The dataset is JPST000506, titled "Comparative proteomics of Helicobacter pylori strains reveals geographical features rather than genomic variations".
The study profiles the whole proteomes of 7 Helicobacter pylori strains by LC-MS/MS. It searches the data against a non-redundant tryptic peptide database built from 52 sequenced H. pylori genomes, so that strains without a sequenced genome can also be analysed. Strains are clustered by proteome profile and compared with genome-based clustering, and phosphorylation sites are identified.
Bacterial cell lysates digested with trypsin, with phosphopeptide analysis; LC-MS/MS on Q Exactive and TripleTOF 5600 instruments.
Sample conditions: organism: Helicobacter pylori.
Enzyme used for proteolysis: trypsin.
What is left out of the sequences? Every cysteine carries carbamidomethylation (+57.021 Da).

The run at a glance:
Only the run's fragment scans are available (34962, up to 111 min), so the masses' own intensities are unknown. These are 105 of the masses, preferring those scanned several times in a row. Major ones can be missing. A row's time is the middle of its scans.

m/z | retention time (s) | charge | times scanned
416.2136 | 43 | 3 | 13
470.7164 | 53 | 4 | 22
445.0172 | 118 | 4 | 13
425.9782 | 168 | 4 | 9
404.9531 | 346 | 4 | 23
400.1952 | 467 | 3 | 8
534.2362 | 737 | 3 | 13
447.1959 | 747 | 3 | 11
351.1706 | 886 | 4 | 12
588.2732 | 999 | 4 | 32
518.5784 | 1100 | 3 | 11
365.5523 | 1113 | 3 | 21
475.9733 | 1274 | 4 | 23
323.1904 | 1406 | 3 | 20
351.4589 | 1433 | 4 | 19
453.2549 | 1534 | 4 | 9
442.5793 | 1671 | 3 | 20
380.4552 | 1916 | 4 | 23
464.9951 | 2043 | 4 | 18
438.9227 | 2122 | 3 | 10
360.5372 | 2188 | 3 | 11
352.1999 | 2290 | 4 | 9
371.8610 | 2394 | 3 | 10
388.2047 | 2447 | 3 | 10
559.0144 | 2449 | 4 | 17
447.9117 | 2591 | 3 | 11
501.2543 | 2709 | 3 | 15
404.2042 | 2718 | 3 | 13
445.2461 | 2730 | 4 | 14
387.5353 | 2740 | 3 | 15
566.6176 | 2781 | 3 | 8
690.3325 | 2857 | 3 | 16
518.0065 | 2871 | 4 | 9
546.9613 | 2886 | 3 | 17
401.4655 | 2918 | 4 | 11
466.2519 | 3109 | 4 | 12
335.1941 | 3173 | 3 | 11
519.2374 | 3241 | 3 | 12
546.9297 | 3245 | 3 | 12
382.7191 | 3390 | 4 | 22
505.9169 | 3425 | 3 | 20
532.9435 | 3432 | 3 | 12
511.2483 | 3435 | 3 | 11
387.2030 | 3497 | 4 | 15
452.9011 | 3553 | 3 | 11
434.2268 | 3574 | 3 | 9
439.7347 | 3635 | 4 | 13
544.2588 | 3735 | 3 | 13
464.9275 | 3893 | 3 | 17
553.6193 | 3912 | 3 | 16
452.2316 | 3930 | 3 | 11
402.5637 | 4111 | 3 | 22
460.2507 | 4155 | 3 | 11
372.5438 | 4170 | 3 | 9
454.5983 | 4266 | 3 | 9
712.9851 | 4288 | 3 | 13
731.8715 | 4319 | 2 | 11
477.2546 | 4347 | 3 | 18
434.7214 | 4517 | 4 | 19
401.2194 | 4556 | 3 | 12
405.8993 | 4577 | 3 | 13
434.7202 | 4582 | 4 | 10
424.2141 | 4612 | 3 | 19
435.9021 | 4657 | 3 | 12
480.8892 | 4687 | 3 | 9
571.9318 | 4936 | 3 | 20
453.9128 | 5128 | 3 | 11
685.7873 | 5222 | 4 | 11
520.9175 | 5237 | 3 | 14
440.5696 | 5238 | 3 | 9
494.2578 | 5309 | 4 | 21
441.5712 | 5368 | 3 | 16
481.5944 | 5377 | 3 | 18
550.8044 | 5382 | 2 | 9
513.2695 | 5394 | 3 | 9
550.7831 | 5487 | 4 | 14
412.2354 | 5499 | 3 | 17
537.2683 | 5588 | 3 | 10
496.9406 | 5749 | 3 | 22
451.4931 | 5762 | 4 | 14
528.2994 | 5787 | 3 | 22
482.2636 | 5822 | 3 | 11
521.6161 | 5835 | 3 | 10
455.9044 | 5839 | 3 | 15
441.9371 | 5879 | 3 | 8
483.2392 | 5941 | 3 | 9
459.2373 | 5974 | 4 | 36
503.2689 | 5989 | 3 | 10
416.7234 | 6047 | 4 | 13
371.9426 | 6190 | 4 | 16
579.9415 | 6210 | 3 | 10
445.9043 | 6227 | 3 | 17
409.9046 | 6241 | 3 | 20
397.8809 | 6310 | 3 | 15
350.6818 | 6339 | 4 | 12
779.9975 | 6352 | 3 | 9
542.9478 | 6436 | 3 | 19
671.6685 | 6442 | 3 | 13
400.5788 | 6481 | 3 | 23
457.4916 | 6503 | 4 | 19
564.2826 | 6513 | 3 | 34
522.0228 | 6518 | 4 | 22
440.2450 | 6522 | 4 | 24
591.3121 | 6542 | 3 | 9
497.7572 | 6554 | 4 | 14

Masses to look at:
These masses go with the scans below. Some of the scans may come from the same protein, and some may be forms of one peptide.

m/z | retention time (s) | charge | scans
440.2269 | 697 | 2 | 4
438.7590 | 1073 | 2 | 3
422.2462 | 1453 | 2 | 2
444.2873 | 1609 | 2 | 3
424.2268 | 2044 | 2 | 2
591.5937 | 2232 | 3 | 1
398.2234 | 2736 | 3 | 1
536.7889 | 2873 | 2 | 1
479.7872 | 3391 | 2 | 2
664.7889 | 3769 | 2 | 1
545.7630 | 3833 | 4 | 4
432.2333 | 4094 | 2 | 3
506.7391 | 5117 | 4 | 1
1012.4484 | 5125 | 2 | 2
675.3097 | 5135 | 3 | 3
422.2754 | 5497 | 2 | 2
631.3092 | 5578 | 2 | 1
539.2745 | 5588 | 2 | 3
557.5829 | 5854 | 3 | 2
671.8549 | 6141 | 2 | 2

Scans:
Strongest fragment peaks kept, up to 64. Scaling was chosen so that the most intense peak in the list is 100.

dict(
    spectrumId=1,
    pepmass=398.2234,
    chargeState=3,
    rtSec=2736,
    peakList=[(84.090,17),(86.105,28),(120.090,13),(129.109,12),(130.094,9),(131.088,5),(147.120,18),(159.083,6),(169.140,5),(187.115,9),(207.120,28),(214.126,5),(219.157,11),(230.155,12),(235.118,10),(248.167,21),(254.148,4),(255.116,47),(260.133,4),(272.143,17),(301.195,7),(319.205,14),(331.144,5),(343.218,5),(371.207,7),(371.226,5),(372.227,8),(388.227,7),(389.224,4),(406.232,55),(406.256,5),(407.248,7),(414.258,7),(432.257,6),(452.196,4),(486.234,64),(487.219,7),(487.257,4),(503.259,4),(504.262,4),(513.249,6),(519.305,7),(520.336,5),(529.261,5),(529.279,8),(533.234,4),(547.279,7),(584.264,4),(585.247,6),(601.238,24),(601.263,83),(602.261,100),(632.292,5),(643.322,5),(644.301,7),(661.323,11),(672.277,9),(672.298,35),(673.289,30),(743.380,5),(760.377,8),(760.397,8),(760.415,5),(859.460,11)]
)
Marked peaks: y3 (432.26) | y4 (547.28) | y5 (661.32) | y6 (760.40) | y7 (859.46) | y4-H2O (529.28) | y5-H2O (643.32) | y5-NH3 (644.30) | b7-H2O (743.38)
Putative peptide: VSFVVNDREK (probable)
Source protein: Sodium:calcium antiporter (HGK51_00605, A0ABD7CBC3)

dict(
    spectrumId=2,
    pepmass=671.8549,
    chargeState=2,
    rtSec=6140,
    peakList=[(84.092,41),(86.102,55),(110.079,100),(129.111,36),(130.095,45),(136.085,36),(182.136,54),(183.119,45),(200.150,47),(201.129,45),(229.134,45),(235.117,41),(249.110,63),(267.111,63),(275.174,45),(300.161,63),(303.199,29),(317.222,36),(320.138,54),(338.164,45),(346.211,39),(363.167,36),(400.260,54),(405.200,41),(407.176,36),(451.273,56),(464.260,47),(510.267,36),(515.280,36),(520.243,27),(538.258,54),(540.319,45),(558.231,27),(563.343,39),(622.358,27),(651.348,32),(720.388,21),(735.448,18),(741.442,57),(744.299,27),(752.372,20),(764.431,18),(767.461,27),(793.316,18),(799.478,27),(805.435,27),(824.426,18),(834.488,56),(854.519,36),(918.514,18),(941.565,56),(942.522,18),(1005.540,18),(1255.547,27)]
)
Marked peaks: y3 (317.22) | y4 (464.26) | y7 (805.44) | b5 (538.26) | b6 (651.35) | b7 (764.43) | y5-CH4SO (515.28) | y9-CH4SO (941.57) | b3-H2O (320.14) | b5-H2O (520.24) | a5 (510.27)
Putative peptide: AEHSILLDM(ox)GIK (probable)
Source protein: Aminopeptidase P family protein (HG562_02295, A0AAE7P767)

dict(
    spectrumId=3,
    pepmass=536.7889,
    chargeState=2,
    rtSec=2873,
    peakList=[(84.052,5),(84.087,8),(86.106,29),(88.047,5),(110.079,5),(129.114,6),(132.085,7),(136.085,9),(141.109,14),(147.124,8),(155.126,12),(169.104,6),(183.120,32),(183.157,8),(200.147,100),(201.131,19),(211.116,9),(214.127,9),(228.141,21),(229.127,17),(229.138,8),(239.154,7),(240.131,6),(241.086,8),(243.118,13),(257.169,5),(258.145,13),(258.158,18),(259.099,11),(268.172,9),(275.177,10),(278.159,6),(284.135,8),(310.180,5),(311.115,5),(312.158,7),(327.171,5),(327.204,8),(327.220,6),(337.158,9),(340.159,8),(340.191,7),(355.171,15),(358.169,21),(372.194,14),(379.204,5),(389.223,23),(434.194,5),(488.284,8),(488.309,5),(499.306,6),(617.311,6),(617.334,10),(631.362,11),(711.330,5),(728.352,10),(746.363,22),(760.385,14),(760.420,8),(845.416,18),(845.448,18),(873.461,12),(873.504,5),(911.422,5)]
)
Marked peaks: y2 (275.18) | y3 (389.22) | y4 (488.28) | y5 (617.33) | y6 (746.36) | y7 (845.45) | b3 (327.20) | y2-NH3 (258.15) | y3-NH3 (372.19) | y6-H2O (728.35) | b3-NH3 (310.18)
Putative peptide: NLVEEVNQK (probable)
Source protein: Cytochrome C biogenesis protein (F7218_06870, A0A7K1P1I0)

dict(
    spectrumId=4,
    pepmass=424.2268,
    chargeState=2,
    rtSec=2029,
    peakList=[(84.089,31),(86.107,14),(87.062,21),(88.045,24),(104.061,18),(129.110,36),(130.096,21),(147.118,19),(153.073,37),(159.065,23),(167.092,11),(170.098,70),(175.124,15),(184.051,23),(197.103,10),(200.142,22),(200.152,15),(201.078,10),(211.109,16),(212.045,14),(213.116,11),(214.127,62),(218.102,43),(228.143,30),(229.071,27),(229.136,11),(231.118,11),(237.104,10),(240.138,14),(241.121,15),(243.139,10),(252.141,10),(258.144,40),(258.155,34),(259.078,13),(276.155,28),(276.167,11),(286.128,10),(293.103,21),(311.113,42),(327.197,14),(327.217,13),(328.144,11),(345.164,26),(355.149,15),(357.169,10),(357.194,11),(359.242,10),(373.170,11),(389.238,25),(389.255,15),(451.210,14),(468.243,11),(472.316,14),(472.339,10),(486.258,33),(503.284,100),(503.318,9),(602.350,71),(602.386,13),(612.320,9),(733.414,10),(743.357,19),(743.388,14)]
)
Marked peaks: y2 (276.16) | y3 (389.24) | y4 (503.28) | y4²⁺ (252.14) | y5 (602.35) | b3 (345.16) | y2-H2O (258.14) | y4-NH3 (486.26) | y4-H2O²⁺ (243.14)
Putative peptide: NMVNLEK (likely)
Source protein: a variant or close relative of Sodium:calcium antiporter (HGK51_00605, A0ABD7CBC3), if the peptide is right

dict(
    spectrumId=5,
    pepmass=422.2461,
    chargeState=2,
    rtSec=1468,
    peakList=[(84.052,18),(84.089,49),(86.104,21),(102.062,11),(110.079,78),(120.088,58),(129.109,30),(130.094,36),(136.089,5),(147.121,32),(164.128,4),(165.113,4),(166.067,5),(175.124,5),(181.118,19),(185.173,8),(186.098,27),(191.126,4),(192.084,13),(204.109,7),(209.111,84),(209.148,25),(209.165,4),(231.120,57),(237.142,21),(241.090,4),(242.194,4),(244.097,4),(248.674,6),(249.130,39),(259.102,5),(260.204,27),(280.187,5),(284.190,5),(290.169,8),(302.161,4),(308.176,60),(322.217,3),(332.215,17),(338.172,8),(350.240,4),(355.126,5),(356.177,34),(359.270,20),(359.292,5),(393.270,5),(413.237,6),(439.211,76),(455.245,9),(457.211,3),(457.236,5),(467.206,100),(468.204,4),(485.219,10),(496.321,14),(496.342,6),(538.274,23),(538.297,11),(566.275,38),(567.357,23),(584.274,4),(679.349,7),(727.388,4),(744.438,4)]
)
Marked peaks: y3 (359.27) | y4 (496.32) | y5 (567.36) | y5²⁺ (284.19) | b4 (485.22) | b5 (584.27) | b4-H2O (467.21) | b5-H2O (566.28) | b6-H2O (679.35) | precursor-H2O²⁺ (413.24)
Putative peptide: EFAHVIK (probable)
Source protein: Aspartate ammonia-lyase (aspA, P56149)

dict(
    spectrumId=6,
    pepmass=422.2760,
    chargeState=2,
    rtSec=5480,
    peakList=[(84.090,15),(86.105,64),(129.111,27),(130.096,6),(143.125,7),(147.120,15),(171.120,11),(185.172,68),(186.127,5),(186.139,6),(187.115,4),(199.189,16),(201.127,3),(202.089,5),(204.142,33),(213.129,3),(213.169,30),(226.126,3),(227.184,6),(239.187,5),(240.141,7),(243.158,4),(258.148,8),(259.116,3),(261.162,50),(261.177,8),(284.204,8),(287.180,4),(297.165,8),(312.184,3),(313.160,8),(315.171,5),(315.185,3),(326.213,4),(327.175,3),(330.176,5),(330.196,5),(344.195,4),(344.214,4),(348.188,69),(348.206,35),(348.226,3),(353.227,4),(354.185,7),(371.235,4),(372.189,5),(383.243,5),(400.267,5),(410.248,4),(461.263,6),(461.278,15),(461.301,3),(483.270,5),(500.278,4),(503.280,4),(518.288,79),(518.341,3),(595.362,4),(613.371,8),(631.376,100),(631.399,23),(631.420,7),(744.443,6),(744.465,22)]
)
Marked peaks: y4 (348.19) | y5 (461.28) | y6 (518.29) | y7 (631.38) | y8 (744.47) | y4-H2O (330.18) | y6-H2O (500.28) | y7-H2O (613.37)
Putative peptide: VLLGLSGGK (confident)
Source protein: tRNA 2-thiocytidine(32) synthetase TtcA (RGC53_07425, A0A0B2EHT0)

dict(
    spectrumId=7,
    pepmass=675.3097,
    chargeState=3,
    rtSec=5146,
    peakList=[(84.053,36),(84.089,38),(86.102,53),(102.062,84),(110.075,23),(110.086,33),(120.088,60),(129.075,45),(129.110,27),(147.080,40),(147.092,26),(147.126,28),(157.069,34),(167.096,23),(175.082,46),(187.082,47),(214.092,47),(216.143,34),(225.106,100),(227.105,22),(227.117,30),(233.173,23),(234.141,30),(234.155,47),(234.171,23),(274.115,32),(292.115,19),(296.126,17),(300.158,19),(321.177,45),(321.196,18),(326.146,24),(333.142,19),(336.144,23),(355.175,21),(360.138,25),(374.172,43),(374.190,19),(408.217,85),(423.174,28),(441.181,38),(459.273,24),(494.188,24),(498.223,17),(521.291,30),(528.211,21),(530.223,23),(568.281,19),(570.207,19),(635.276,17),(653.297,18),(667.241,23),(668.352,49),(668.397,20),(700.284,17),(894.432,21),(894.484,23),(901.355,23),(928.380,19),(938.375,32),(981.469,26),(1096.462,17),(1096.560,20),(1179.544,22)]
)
Marked peaks: y2 (234.14) | y3 (321.18) | y4 (408.22) | y5 (521.29) | y6 (668.35) | y8 (894.43) | y9 (981.47) | b9 (928.38) | y11-H2O (1179.54)
Putative peptide: SSGELESHTDSPEFISSSK (probable)
Source protein: Sodium:calcium antiporter (HGK51_00605, A0ABD7CBC3)

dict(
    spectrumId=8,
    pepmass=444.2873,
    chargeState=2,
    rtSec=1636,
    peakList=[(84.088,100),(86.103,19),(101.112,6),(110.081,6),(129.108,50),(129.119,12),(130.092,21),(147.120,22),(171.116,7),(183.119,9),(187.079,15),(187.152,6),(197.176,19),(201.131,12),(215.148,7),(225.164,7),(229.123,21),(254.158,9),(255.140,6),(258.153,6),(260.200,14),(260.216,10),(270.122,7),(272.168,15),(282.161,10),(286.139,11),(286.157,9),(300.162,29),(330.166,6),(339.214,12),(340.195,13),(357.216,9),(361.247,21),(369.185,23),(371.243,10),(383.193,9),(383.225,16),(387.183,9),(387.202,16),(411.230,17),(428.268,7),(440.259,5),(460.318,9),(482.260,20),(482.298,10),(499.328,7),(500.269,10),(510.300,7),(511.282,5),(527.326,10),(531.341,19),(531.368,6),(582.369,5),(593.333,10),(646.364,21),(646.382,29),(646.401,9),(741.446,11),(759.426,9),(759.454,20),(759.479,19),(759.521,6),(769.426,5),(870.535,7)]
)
Marked peaks: y2 (260.20) | y3 (361.25) | y4 (460.32) | y5 (531.34) | y6 (646.38) | y7 (759.45) | b3 (357.22) | b5 (527.33) | b7 (741.45) | b2-NH3 (225.16) | b3-NH3 (340.20) | b4-NH3 (411.23) | b5-NH3 (510.30) | a5 (499.33)
Putative peptide: KLDAVTLK (confident)
Source protein: Sodium:calcium antiporter (HGK51_00605, A0ABD7CBC3)

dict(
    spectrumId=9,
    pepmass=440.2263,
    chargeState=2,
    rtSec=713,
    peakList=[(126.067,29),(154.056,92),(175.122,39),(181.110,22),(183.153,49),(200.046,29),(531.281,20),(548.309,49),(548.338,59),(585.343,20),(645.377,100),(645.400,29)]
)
Marked peaks: y1 (175.12) | y4 (548.31) | y5 (645.38)
Putative peptide: SM(ox)PPIYR (confident)
Source protein: tRNA 2-thiocytidine(32) synthetase TtcA (RGC53_07425, A0A0B2EHT0)

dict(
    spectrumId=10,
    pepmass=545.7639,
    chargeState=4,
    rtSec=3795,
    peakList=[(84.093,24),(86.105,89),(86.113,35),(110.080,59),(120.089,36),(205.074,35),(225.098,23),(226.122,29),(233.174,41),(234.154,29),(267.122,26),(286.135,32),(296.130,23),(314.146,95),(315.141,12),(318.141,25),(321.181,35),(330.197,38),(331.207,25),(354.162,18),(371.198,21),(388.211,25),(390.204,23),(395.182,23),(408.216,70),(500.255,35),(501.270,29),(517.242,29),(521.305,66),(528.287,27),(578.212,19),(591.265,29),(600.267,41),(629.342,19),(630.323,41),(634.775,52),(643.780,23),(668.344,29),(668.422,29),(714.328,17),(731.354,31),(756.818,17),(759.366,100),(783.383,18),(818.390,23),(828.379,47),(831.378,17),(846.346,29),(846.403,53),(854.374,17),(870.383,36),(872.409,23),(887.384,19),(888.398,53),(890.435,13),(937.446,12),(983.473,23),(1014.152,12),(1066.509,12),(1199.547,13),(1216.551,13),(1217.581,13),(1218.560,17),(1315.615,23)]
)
Marked peaks: y3 (321.18) | y4 (408.22) | y5 (521.31) | b5 (517.24) | b6 (630.32) | b7 (759.37) | b8 (846.40) | b9 (983.47) | b11 (1199.55) | b11²⁺ (600.27) | b12²⁺ (643.78) | b14²⁺ (756.82) | y4-H2O (390.20) | y16-NH3²⁺ (888.40) | b3-NH3 (314.15) | b8-H2O (828.38) | b10-H2O (1066.51) | b11-H2O²⁺ (591.27) | b12-H2O²⁺ (634.78)
Putative peptide: RSSGELESHTDSPEFISSSK (confident)
Source protein: Sodium:calcium antiporter (HGK51_00605, A0ABD7CBC3)

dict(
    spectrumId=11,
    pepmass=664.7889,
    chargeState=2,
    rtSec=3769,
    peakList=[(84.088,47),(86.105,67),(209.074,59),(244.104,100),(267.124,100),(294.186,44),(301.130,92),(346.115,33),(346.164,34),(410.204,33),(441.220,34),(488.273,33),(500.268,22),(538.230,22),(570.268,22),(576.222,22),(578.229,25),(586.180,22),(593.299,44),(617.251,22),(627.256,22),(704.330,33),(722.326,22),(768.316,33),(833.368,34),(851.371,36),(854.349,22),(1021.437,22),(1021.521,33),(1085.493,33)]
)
Marked peaks: y2 (294.19) | y3 (441.22) | y4 (570.27) | y9 (1085.49) | y6-H2O (768.32)
Putative peptide: NEGIEESEM(ox)FK (probable)
Source protein: Cytochrome C biogenesis protein (F7218_06870, A0A7K1P1I0)

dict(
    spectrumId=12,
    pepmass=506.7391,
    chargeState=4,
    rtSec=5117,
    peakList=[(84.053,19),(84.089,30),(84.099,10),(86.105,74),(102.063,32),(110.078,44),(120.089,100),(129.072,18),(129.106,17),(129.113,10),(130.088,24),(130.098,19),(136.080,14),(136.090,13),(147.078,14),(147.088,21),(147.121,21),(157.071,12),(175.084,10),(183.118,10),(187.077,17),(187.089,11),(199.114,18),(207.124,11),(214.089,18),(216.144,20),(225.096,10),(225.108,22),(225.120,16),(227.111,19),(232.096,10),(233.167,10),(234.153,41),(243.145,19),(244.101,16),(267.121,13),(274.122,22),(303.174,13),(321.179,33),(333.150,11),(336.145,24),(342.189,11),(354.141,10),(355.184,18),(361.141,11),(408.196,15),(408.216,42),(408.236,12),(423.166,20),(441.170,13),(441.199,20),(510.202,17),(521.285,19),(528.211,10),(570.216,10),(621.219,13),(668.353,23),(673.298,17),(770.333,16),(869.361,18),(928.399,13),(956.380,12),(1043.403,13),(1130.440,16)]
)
The same neutral mass as scan 7, at another charge and at about the same time. Recurring here: scan 7's b9, y3, y4, y5 and y6.
Marked peaks: y3 (321.18) | y4 (408.22) | y5 (521.29) | y6 (668.35) | b3 (232.10) | b4 (361.14) | b9 (928.40) | b11 (1130.44) | y1-NH3 (130.09) | a2 (147.08)
Putative peptide: SSGELESHTDSPEFISSSK (probable)
Source protein: Sodium:calcium antiporter (HGK51_00605, A0ABD7CBC3)

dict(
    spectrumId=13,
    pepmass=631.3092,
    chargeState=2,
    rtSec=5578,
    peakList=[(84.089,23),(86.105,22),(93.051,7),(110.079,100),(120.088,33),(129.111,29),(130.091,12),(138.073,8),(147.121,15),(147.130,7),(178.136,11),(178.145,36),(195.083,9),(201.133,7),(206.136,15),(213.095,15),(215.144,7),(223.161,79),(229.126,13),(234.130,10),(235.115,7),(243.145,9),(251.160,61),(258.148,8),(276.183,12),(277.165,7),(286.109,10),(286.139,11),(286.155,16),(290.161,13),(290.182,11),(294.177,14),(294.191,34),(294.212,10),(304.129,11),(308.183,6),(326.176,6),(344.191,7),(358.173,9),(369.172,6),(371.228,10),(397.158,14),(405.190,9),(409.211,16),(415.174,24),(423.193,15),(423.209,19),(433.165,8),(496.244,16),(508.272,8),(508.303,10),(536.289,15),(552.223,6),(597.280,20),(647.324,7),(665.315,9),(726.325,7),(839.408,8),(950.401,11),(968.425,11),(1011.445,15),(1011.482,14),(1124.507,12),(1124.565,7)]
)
Marked peaks: y2 (294.18) | y3 (409.21) | y4 (496.24) | y5 (597.28) | y6 (726.33) | y7 (839.41) | y9 (1011.45) | y10 (1124.57) | b4 (423.19) | b5 (536.29) | b6 (665.32) | b9 (968.43) | b3-H2O (290.16) | b4-H2O (405.19) | b6-H2O (647.32) | b9-H2O (950.40)
Putative peptide: HLGDIETSDFK (confident)
Source protein: Uncharacterized protein (EC518_00220, A0A438Y1N4)

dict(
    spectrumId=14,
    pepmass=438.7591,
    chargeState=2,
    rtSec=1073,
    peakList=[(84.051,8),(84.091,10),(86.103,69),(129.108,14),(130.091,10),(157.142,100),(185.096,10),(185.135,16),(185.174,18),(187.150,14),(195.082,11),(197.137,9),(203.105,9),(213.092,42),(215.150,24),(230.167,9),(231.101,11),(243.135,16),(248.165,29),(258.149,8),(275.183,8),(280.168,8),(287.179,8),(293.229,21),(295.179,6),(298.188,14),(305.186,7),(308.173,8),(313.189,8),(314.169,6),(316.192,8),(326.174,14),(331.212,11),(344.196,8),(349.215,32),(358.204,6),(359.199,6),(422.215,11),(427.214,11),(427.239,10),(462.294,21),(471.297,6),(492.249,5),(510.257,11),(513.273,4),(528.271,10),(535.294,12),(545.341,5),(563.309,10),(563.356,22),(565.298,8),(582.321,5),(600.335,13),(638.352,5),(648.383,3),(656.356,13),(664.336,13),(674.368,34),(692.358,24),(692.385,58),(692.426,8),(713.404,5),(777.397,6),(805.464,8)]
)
Marked peaks: y3 (349.22) | y4 (462.29) | y6 (692.39) | y7 (805.46) | b3 (314.17) | y6-H2O (674.37)
Putative peptide: AIETLTTK (confident)
Source protein: Aspartate ammonia-lyase (aspA, P56149)

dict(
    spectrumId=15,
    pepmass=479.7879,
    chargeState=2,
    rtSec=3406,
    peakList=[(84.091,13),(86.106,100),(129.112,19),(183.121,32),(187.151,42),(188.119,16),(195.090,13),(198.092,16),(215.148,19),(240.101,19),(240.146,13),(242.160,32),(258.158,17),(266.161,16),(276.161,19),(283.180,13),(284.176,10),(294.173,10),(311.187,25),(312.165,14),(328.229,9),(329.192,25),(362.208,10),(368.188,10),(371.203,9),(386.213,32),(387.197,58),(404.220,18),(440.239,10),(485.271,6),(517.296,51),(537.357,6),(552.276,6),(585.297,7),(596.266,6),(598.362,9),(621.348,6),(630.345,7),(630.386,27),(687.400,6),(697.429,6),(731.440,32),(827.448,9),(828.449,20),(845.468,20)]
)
Marked peaks: y2 (276.16) | y3 (404.22) | y4 (517.30) | y5 (630.39) | y6 (731.44) | y7 (845.47) | y3-H2O (386.21) | y3-NH3 (387.20) | y7-H2O (827.45) | y7-NH3 (828.45)
Putative peptide: INTLLQEK (confident)
Source protein: tRNA (N(6)-L-threonylcarbamoyladenosine(37)-C(2))-methylthiotransferase MtaB (B0X56_04850, A0ABD6QWW9)

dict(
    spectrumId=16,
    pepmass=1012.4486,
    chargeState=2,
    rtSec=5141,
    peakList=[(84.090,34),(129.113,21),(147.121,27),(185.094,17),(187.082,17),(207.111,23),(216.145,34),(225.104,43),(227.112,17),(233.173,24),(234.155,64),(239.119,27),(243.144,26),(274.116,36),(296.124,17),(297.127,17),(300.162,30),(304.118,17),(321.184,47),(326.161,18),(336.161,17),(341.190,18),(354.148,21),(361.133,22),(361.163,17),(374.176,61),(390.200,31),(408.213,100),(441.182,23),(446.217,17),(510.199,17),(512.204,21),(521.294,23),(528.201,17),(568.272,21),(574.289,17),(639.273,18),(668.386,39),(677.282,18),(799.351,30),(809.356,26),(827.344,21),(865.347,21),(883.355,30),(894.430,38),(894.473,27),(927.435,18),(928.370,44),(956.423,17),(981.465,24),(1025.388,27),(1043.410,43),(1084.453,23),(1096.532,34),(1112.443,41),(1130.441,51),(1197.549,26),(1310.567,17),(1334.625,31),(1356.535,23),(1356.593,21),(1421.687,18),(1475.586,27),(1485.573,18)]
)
Same neutral mass as scan 7, in a different charge state and at about the same time. The peaks in common include scan 7's y4, y5 and y9.
Marked peaks: y4 (408.21) | y5 (521.29) | y8 (894.47) | y9 (981.47) | y10 (1096.53) | y11 (1197.55) | y12 (1334.63) | b4 (361.13) | b8 (827.34) | b10 (1043.41) | b11 (1130.44) | b13 (1356.54) | y4-H2O (390.20) | b8-H2O (809.36) | b11-H2O (1112.44) | a8 (799.35)
Putative peptide: SSGELESHTDSPEFISSSK (confident)
Source protein: Sodium:calcium antiporter (HGK51_00605, A0ABD7CBC3)

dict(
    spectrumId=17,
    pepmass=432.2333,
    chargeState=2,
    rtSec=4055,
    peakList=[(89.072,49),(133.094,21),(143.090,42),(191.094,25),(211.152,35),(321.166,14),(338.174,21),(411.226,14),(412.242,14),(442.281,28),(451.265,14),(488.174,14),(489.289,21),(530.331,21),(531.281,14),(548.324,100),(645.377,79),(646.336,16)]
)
Marked peaks: y3 (451.27) | y4 (548.32) | y5 (645.38)
Putative peptide: SMPPIYR (probable)
Source protein: tRNA 2-thiocytidine(32) synthetase TtcA (RGC53_07425, A0A0B2EHT0)

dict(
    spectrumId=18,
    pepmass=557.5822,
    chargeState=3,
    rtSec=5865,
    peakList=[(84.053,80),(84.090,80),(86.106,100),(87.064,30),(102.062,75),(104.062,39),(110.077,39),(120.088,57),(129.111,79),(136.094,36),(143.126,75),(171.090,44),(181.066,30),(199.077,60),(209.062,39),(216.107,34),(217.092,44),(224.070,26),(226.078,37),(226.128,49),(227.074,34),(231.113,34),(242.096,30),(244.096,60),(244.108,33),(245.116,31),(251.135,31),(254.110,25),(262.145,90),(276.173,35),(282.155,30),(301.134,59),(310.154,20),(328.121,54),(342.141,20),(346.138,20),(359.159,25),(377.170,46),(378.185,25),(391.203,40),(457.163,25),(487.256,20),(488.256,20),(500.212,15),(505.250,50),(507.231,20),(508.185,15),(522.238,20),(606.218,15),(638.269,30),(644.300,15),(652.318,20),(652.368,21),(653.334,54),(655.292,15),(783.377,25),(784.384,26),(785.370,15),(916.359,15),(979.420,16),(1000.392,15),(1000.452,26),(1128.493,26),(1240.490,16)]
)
Marked peaks: y2 (262.15) | y3 (377.17) | y5 (652.32) | y6 (783.38) | y9 (1128.49) | b2 (244.10) | y2-NH3 (245.12) | y3-H2O (359.16) | y4-H2O (487.26) | y10-NH3 (1240.49)
Putative peptide: NEGIEESEMFKDDK (probable)
Source protein: Cytochrome C biogenesis protein (F7218_06870, A0A7K1P1I0)

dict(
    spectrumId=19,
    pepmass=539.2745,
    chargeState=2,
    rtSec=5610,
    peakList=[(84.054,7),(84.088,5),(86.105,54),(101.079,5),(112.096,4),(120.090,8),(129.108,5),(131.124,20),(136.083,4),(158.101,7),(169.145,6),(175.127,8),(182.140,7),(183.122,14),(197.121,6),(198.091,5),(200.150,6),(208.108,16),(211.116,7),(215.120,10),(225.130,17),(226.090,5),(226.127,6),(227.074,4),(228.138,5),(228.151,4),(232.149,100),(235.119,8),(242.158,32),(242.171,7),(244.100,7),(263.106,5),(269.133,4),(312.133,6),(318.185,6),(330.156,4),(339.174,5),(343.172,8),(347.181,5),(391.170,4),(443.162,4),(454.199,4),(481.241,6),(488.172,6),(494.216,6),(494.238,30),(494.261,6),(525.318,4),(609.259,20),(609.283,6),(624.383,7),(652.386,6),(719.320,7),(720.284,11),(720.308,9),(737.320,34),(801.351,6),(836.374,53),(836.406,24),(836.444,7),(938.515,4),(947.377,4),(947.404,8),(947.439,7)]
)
Marked peaks: y4 (494.24) | y5 (609.26) | y6 (737.32) | y7 (836.37) | y6-H2O (719.32) | y6-NH3 (720.28) | y8-NH3 (947.44)
Putative peptide: LQVQDFDGR (confident)
Source protein: Cytochrome C biogenesis protein (F7218_06870, A0A7K1P1I0)

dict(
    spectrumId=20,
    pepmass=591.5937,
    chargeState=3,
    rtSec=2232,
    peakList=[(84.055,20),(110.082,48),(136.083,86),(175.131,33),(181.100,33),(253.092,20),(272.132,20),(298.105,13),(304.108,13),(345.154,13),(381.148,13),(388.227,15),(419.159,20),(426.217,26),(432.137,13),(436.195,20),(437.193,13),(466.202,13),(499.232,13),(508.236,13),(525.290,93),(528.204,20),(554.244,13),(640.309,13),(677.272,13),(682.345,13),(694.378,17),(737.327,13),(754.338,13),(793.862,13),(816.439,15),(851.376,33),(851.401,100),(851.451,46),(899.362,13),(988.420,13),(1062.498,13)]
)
Marked peaks: y3 (388.23) | y4 (525.29) | y5 (640.31) | y7 (851.40) | y7²⁺ (426.22) | y12²⁺ (793.86) | y2-NH3 (272.13) | y6-NH3 (737.33) | int. NDHV (466.20)
Putative peptide: GEYQFCHPNDHVNR (probable)
Source protein: Aspartate ammonia-lyase (aspA, P56149)

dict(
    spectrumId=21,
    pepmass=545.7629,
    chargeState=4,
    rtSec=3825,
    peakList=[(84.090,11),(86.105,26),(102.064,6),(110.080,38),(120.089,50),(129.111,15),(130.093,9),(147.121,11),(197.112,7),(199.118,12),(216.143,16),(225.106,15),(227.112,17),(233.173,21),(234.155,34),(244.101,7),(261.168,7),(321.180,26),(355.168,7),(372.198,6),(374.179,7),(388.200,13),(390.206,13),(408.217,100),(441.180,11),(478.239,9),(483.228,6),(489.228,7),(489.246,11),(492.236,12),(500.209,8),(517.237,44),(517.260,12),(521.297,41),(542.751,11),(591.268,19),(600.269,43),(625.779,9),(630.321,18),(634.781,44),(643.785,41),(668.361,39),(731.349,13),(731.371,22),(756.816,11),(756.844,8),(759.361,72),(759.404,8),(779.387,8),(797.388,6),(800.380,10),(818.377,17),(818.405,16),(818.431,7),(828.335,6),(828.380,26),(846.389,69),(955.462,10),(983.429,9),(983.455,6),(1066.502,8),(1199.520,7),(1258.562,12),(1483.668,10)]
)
The same precursor as scan 10. Shared peaks include that scan's b7, b8, b9, b11, b11²⁺, b12²⁺, y3 and y5.
Marked peaks: y3 (321.18) | y5 (521.30) | y6 (668.36) | y7 (797.39) | b4 (388.20) | b5 (517.24) | b6 (630.32) | b7 (759.36) | b8 (846.39) | b9 (983.46) | b9²⁺ (492.24) | b10²⁺ (542.75) | b11 (1199.52) | b11²⁺ (600.27) | b12²⁺ (643.79) | b14²⁺ (756.84) | y7-H2O (779.39) | y7-H2O²⁺ (390.21) | b2-NH3 (227.11) | b5-NH3 (500.21) | b8-H2O (828.38) | b9-H2O²⁺ (483.23) | b10-H2O (1066.50) | b11-H2O²⁺ (591.27) | b12-H2O²⁺ (634.78) | a2 (216.14) | a7 (731.37) | a8 (818.41) | a9 (955.46)
Putative peptide: RSSGELESHTDSPEFISSSK (confident)
Source protein: Sodium:calcium antiporter (HGK51_00605, A0ABD7CBC3)

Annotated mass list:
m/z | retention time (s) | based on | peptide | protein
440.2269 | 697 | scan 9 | SM(ox)PPIYR | tRNA 2-thiocytidine(32) synthetase TtcA (A0A0B2EHT0)
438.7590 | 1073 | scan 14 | AIETLTTK | aspA
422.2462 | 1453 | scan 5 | EFAHVIK | aspA
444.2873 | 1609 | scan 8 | KLDAVTLK | Sodium:calcium antiporter (A0ABD7CBC3)
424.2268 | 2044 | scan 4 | NMVNLEK (uncertain) | a variant or close relative of Sodium:calcium antiporter (A0ABD7CBC3), if the peptide is right
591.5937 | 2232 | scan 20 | GEYQFCHPNDHVNR | aspA
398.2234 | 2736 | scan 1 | VSFVVNDREK | Sodium:calcium antiporter (A0ABD7CBC3)
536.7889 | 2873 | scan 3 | NLVEEVNQK | Cytochrome C biogenesis protein (A0A7K1P1I0)
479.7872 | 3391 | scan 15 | INTLLQEK | tRNA (N(6)-L-threonylcarbamoyladenosine(37)-C(2))-methylthiotransferase MtaB (A0ABD6QWW9)
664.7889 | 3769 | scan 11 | NEGIEESEM(ox)FK | Cytochrome C biogenesis protein (A0A7K1P1I0)
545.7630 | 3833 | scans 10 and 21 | RSSGELESHTDSPEFISSSK | Sodium:calcium antiporter (A0ABD7CBC3)
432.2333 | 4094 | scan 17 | SMPPIYR | tRNA 2-thiocytidine(32) synthetase TtcA (A0A0B2EHT0)
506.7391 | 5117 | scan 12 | SSGELESHTDSPEFISSSK | Sodium:calcium antiporter (A0ABD7CBC3)
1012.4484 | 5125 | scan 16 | SSGELESHTDSPEFISSSK | Sodium:calcium antiporter (A0ABD7CBC3)
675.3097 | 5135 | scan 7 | SSGELESHTDSPEFISSSK | Sodium:calcium antiporter (A0ABD7CBC3)
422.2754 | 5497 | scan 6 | VLLGLSGGK | tRNA 2-thiocytidine(32) synthetase TtcA (A0A0B2EHT0)
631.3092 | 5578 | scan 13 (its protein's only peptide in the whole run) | HLGDIETSDFK | Uncharacterized protein (A0A438Y1N4) (rests on one peptide)
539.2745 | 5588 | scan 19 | LQVQDFDGR | Cytochrome C biogenesis protein (A0A7K1P1I0)
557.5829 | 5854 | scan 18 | NEGIEESEMFKDDK | Cytochrome C biogenesis protein (A0A7K1P1I0)
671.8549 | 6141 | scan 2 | AEHSILLDM(ox)GIK | Aminopeptidase P family protein (A0AAE7P767)

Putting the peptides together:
- Scans 1, 7, 8, 10, 12, 16 and 21: 4 peptides of Sodium:calcium antiporter (HGK51_00605, A0ABD7CBC3). These scans cover residues 106-115, 174-181 and 198-217 of its 289 residues. Scan 4 may belong here too.
- Scans 3, 11, 18 and 19: 4 peptides of Cytochrome C biogenesis protein (F7218_06870, A0A7K1P1I0). These scans cover residues 204-217, 415-423 and 504-512 of its 936 residues.
- Scans 5, 14 and 20: 3 peptides of Aspartate ammonia-lyase (aspA, P56149). These scans cover residues 122-135, 175-181 and 377-384 of its 468 residues.
- Scans 6, 9 and 17: 2 peptides of tRNA 2-thiocytidine(32) synthetase TtcA (RGC53_07425, A0A0B2EHT0). These scans cover residues 29-37 and 156-162 of its 253 residues.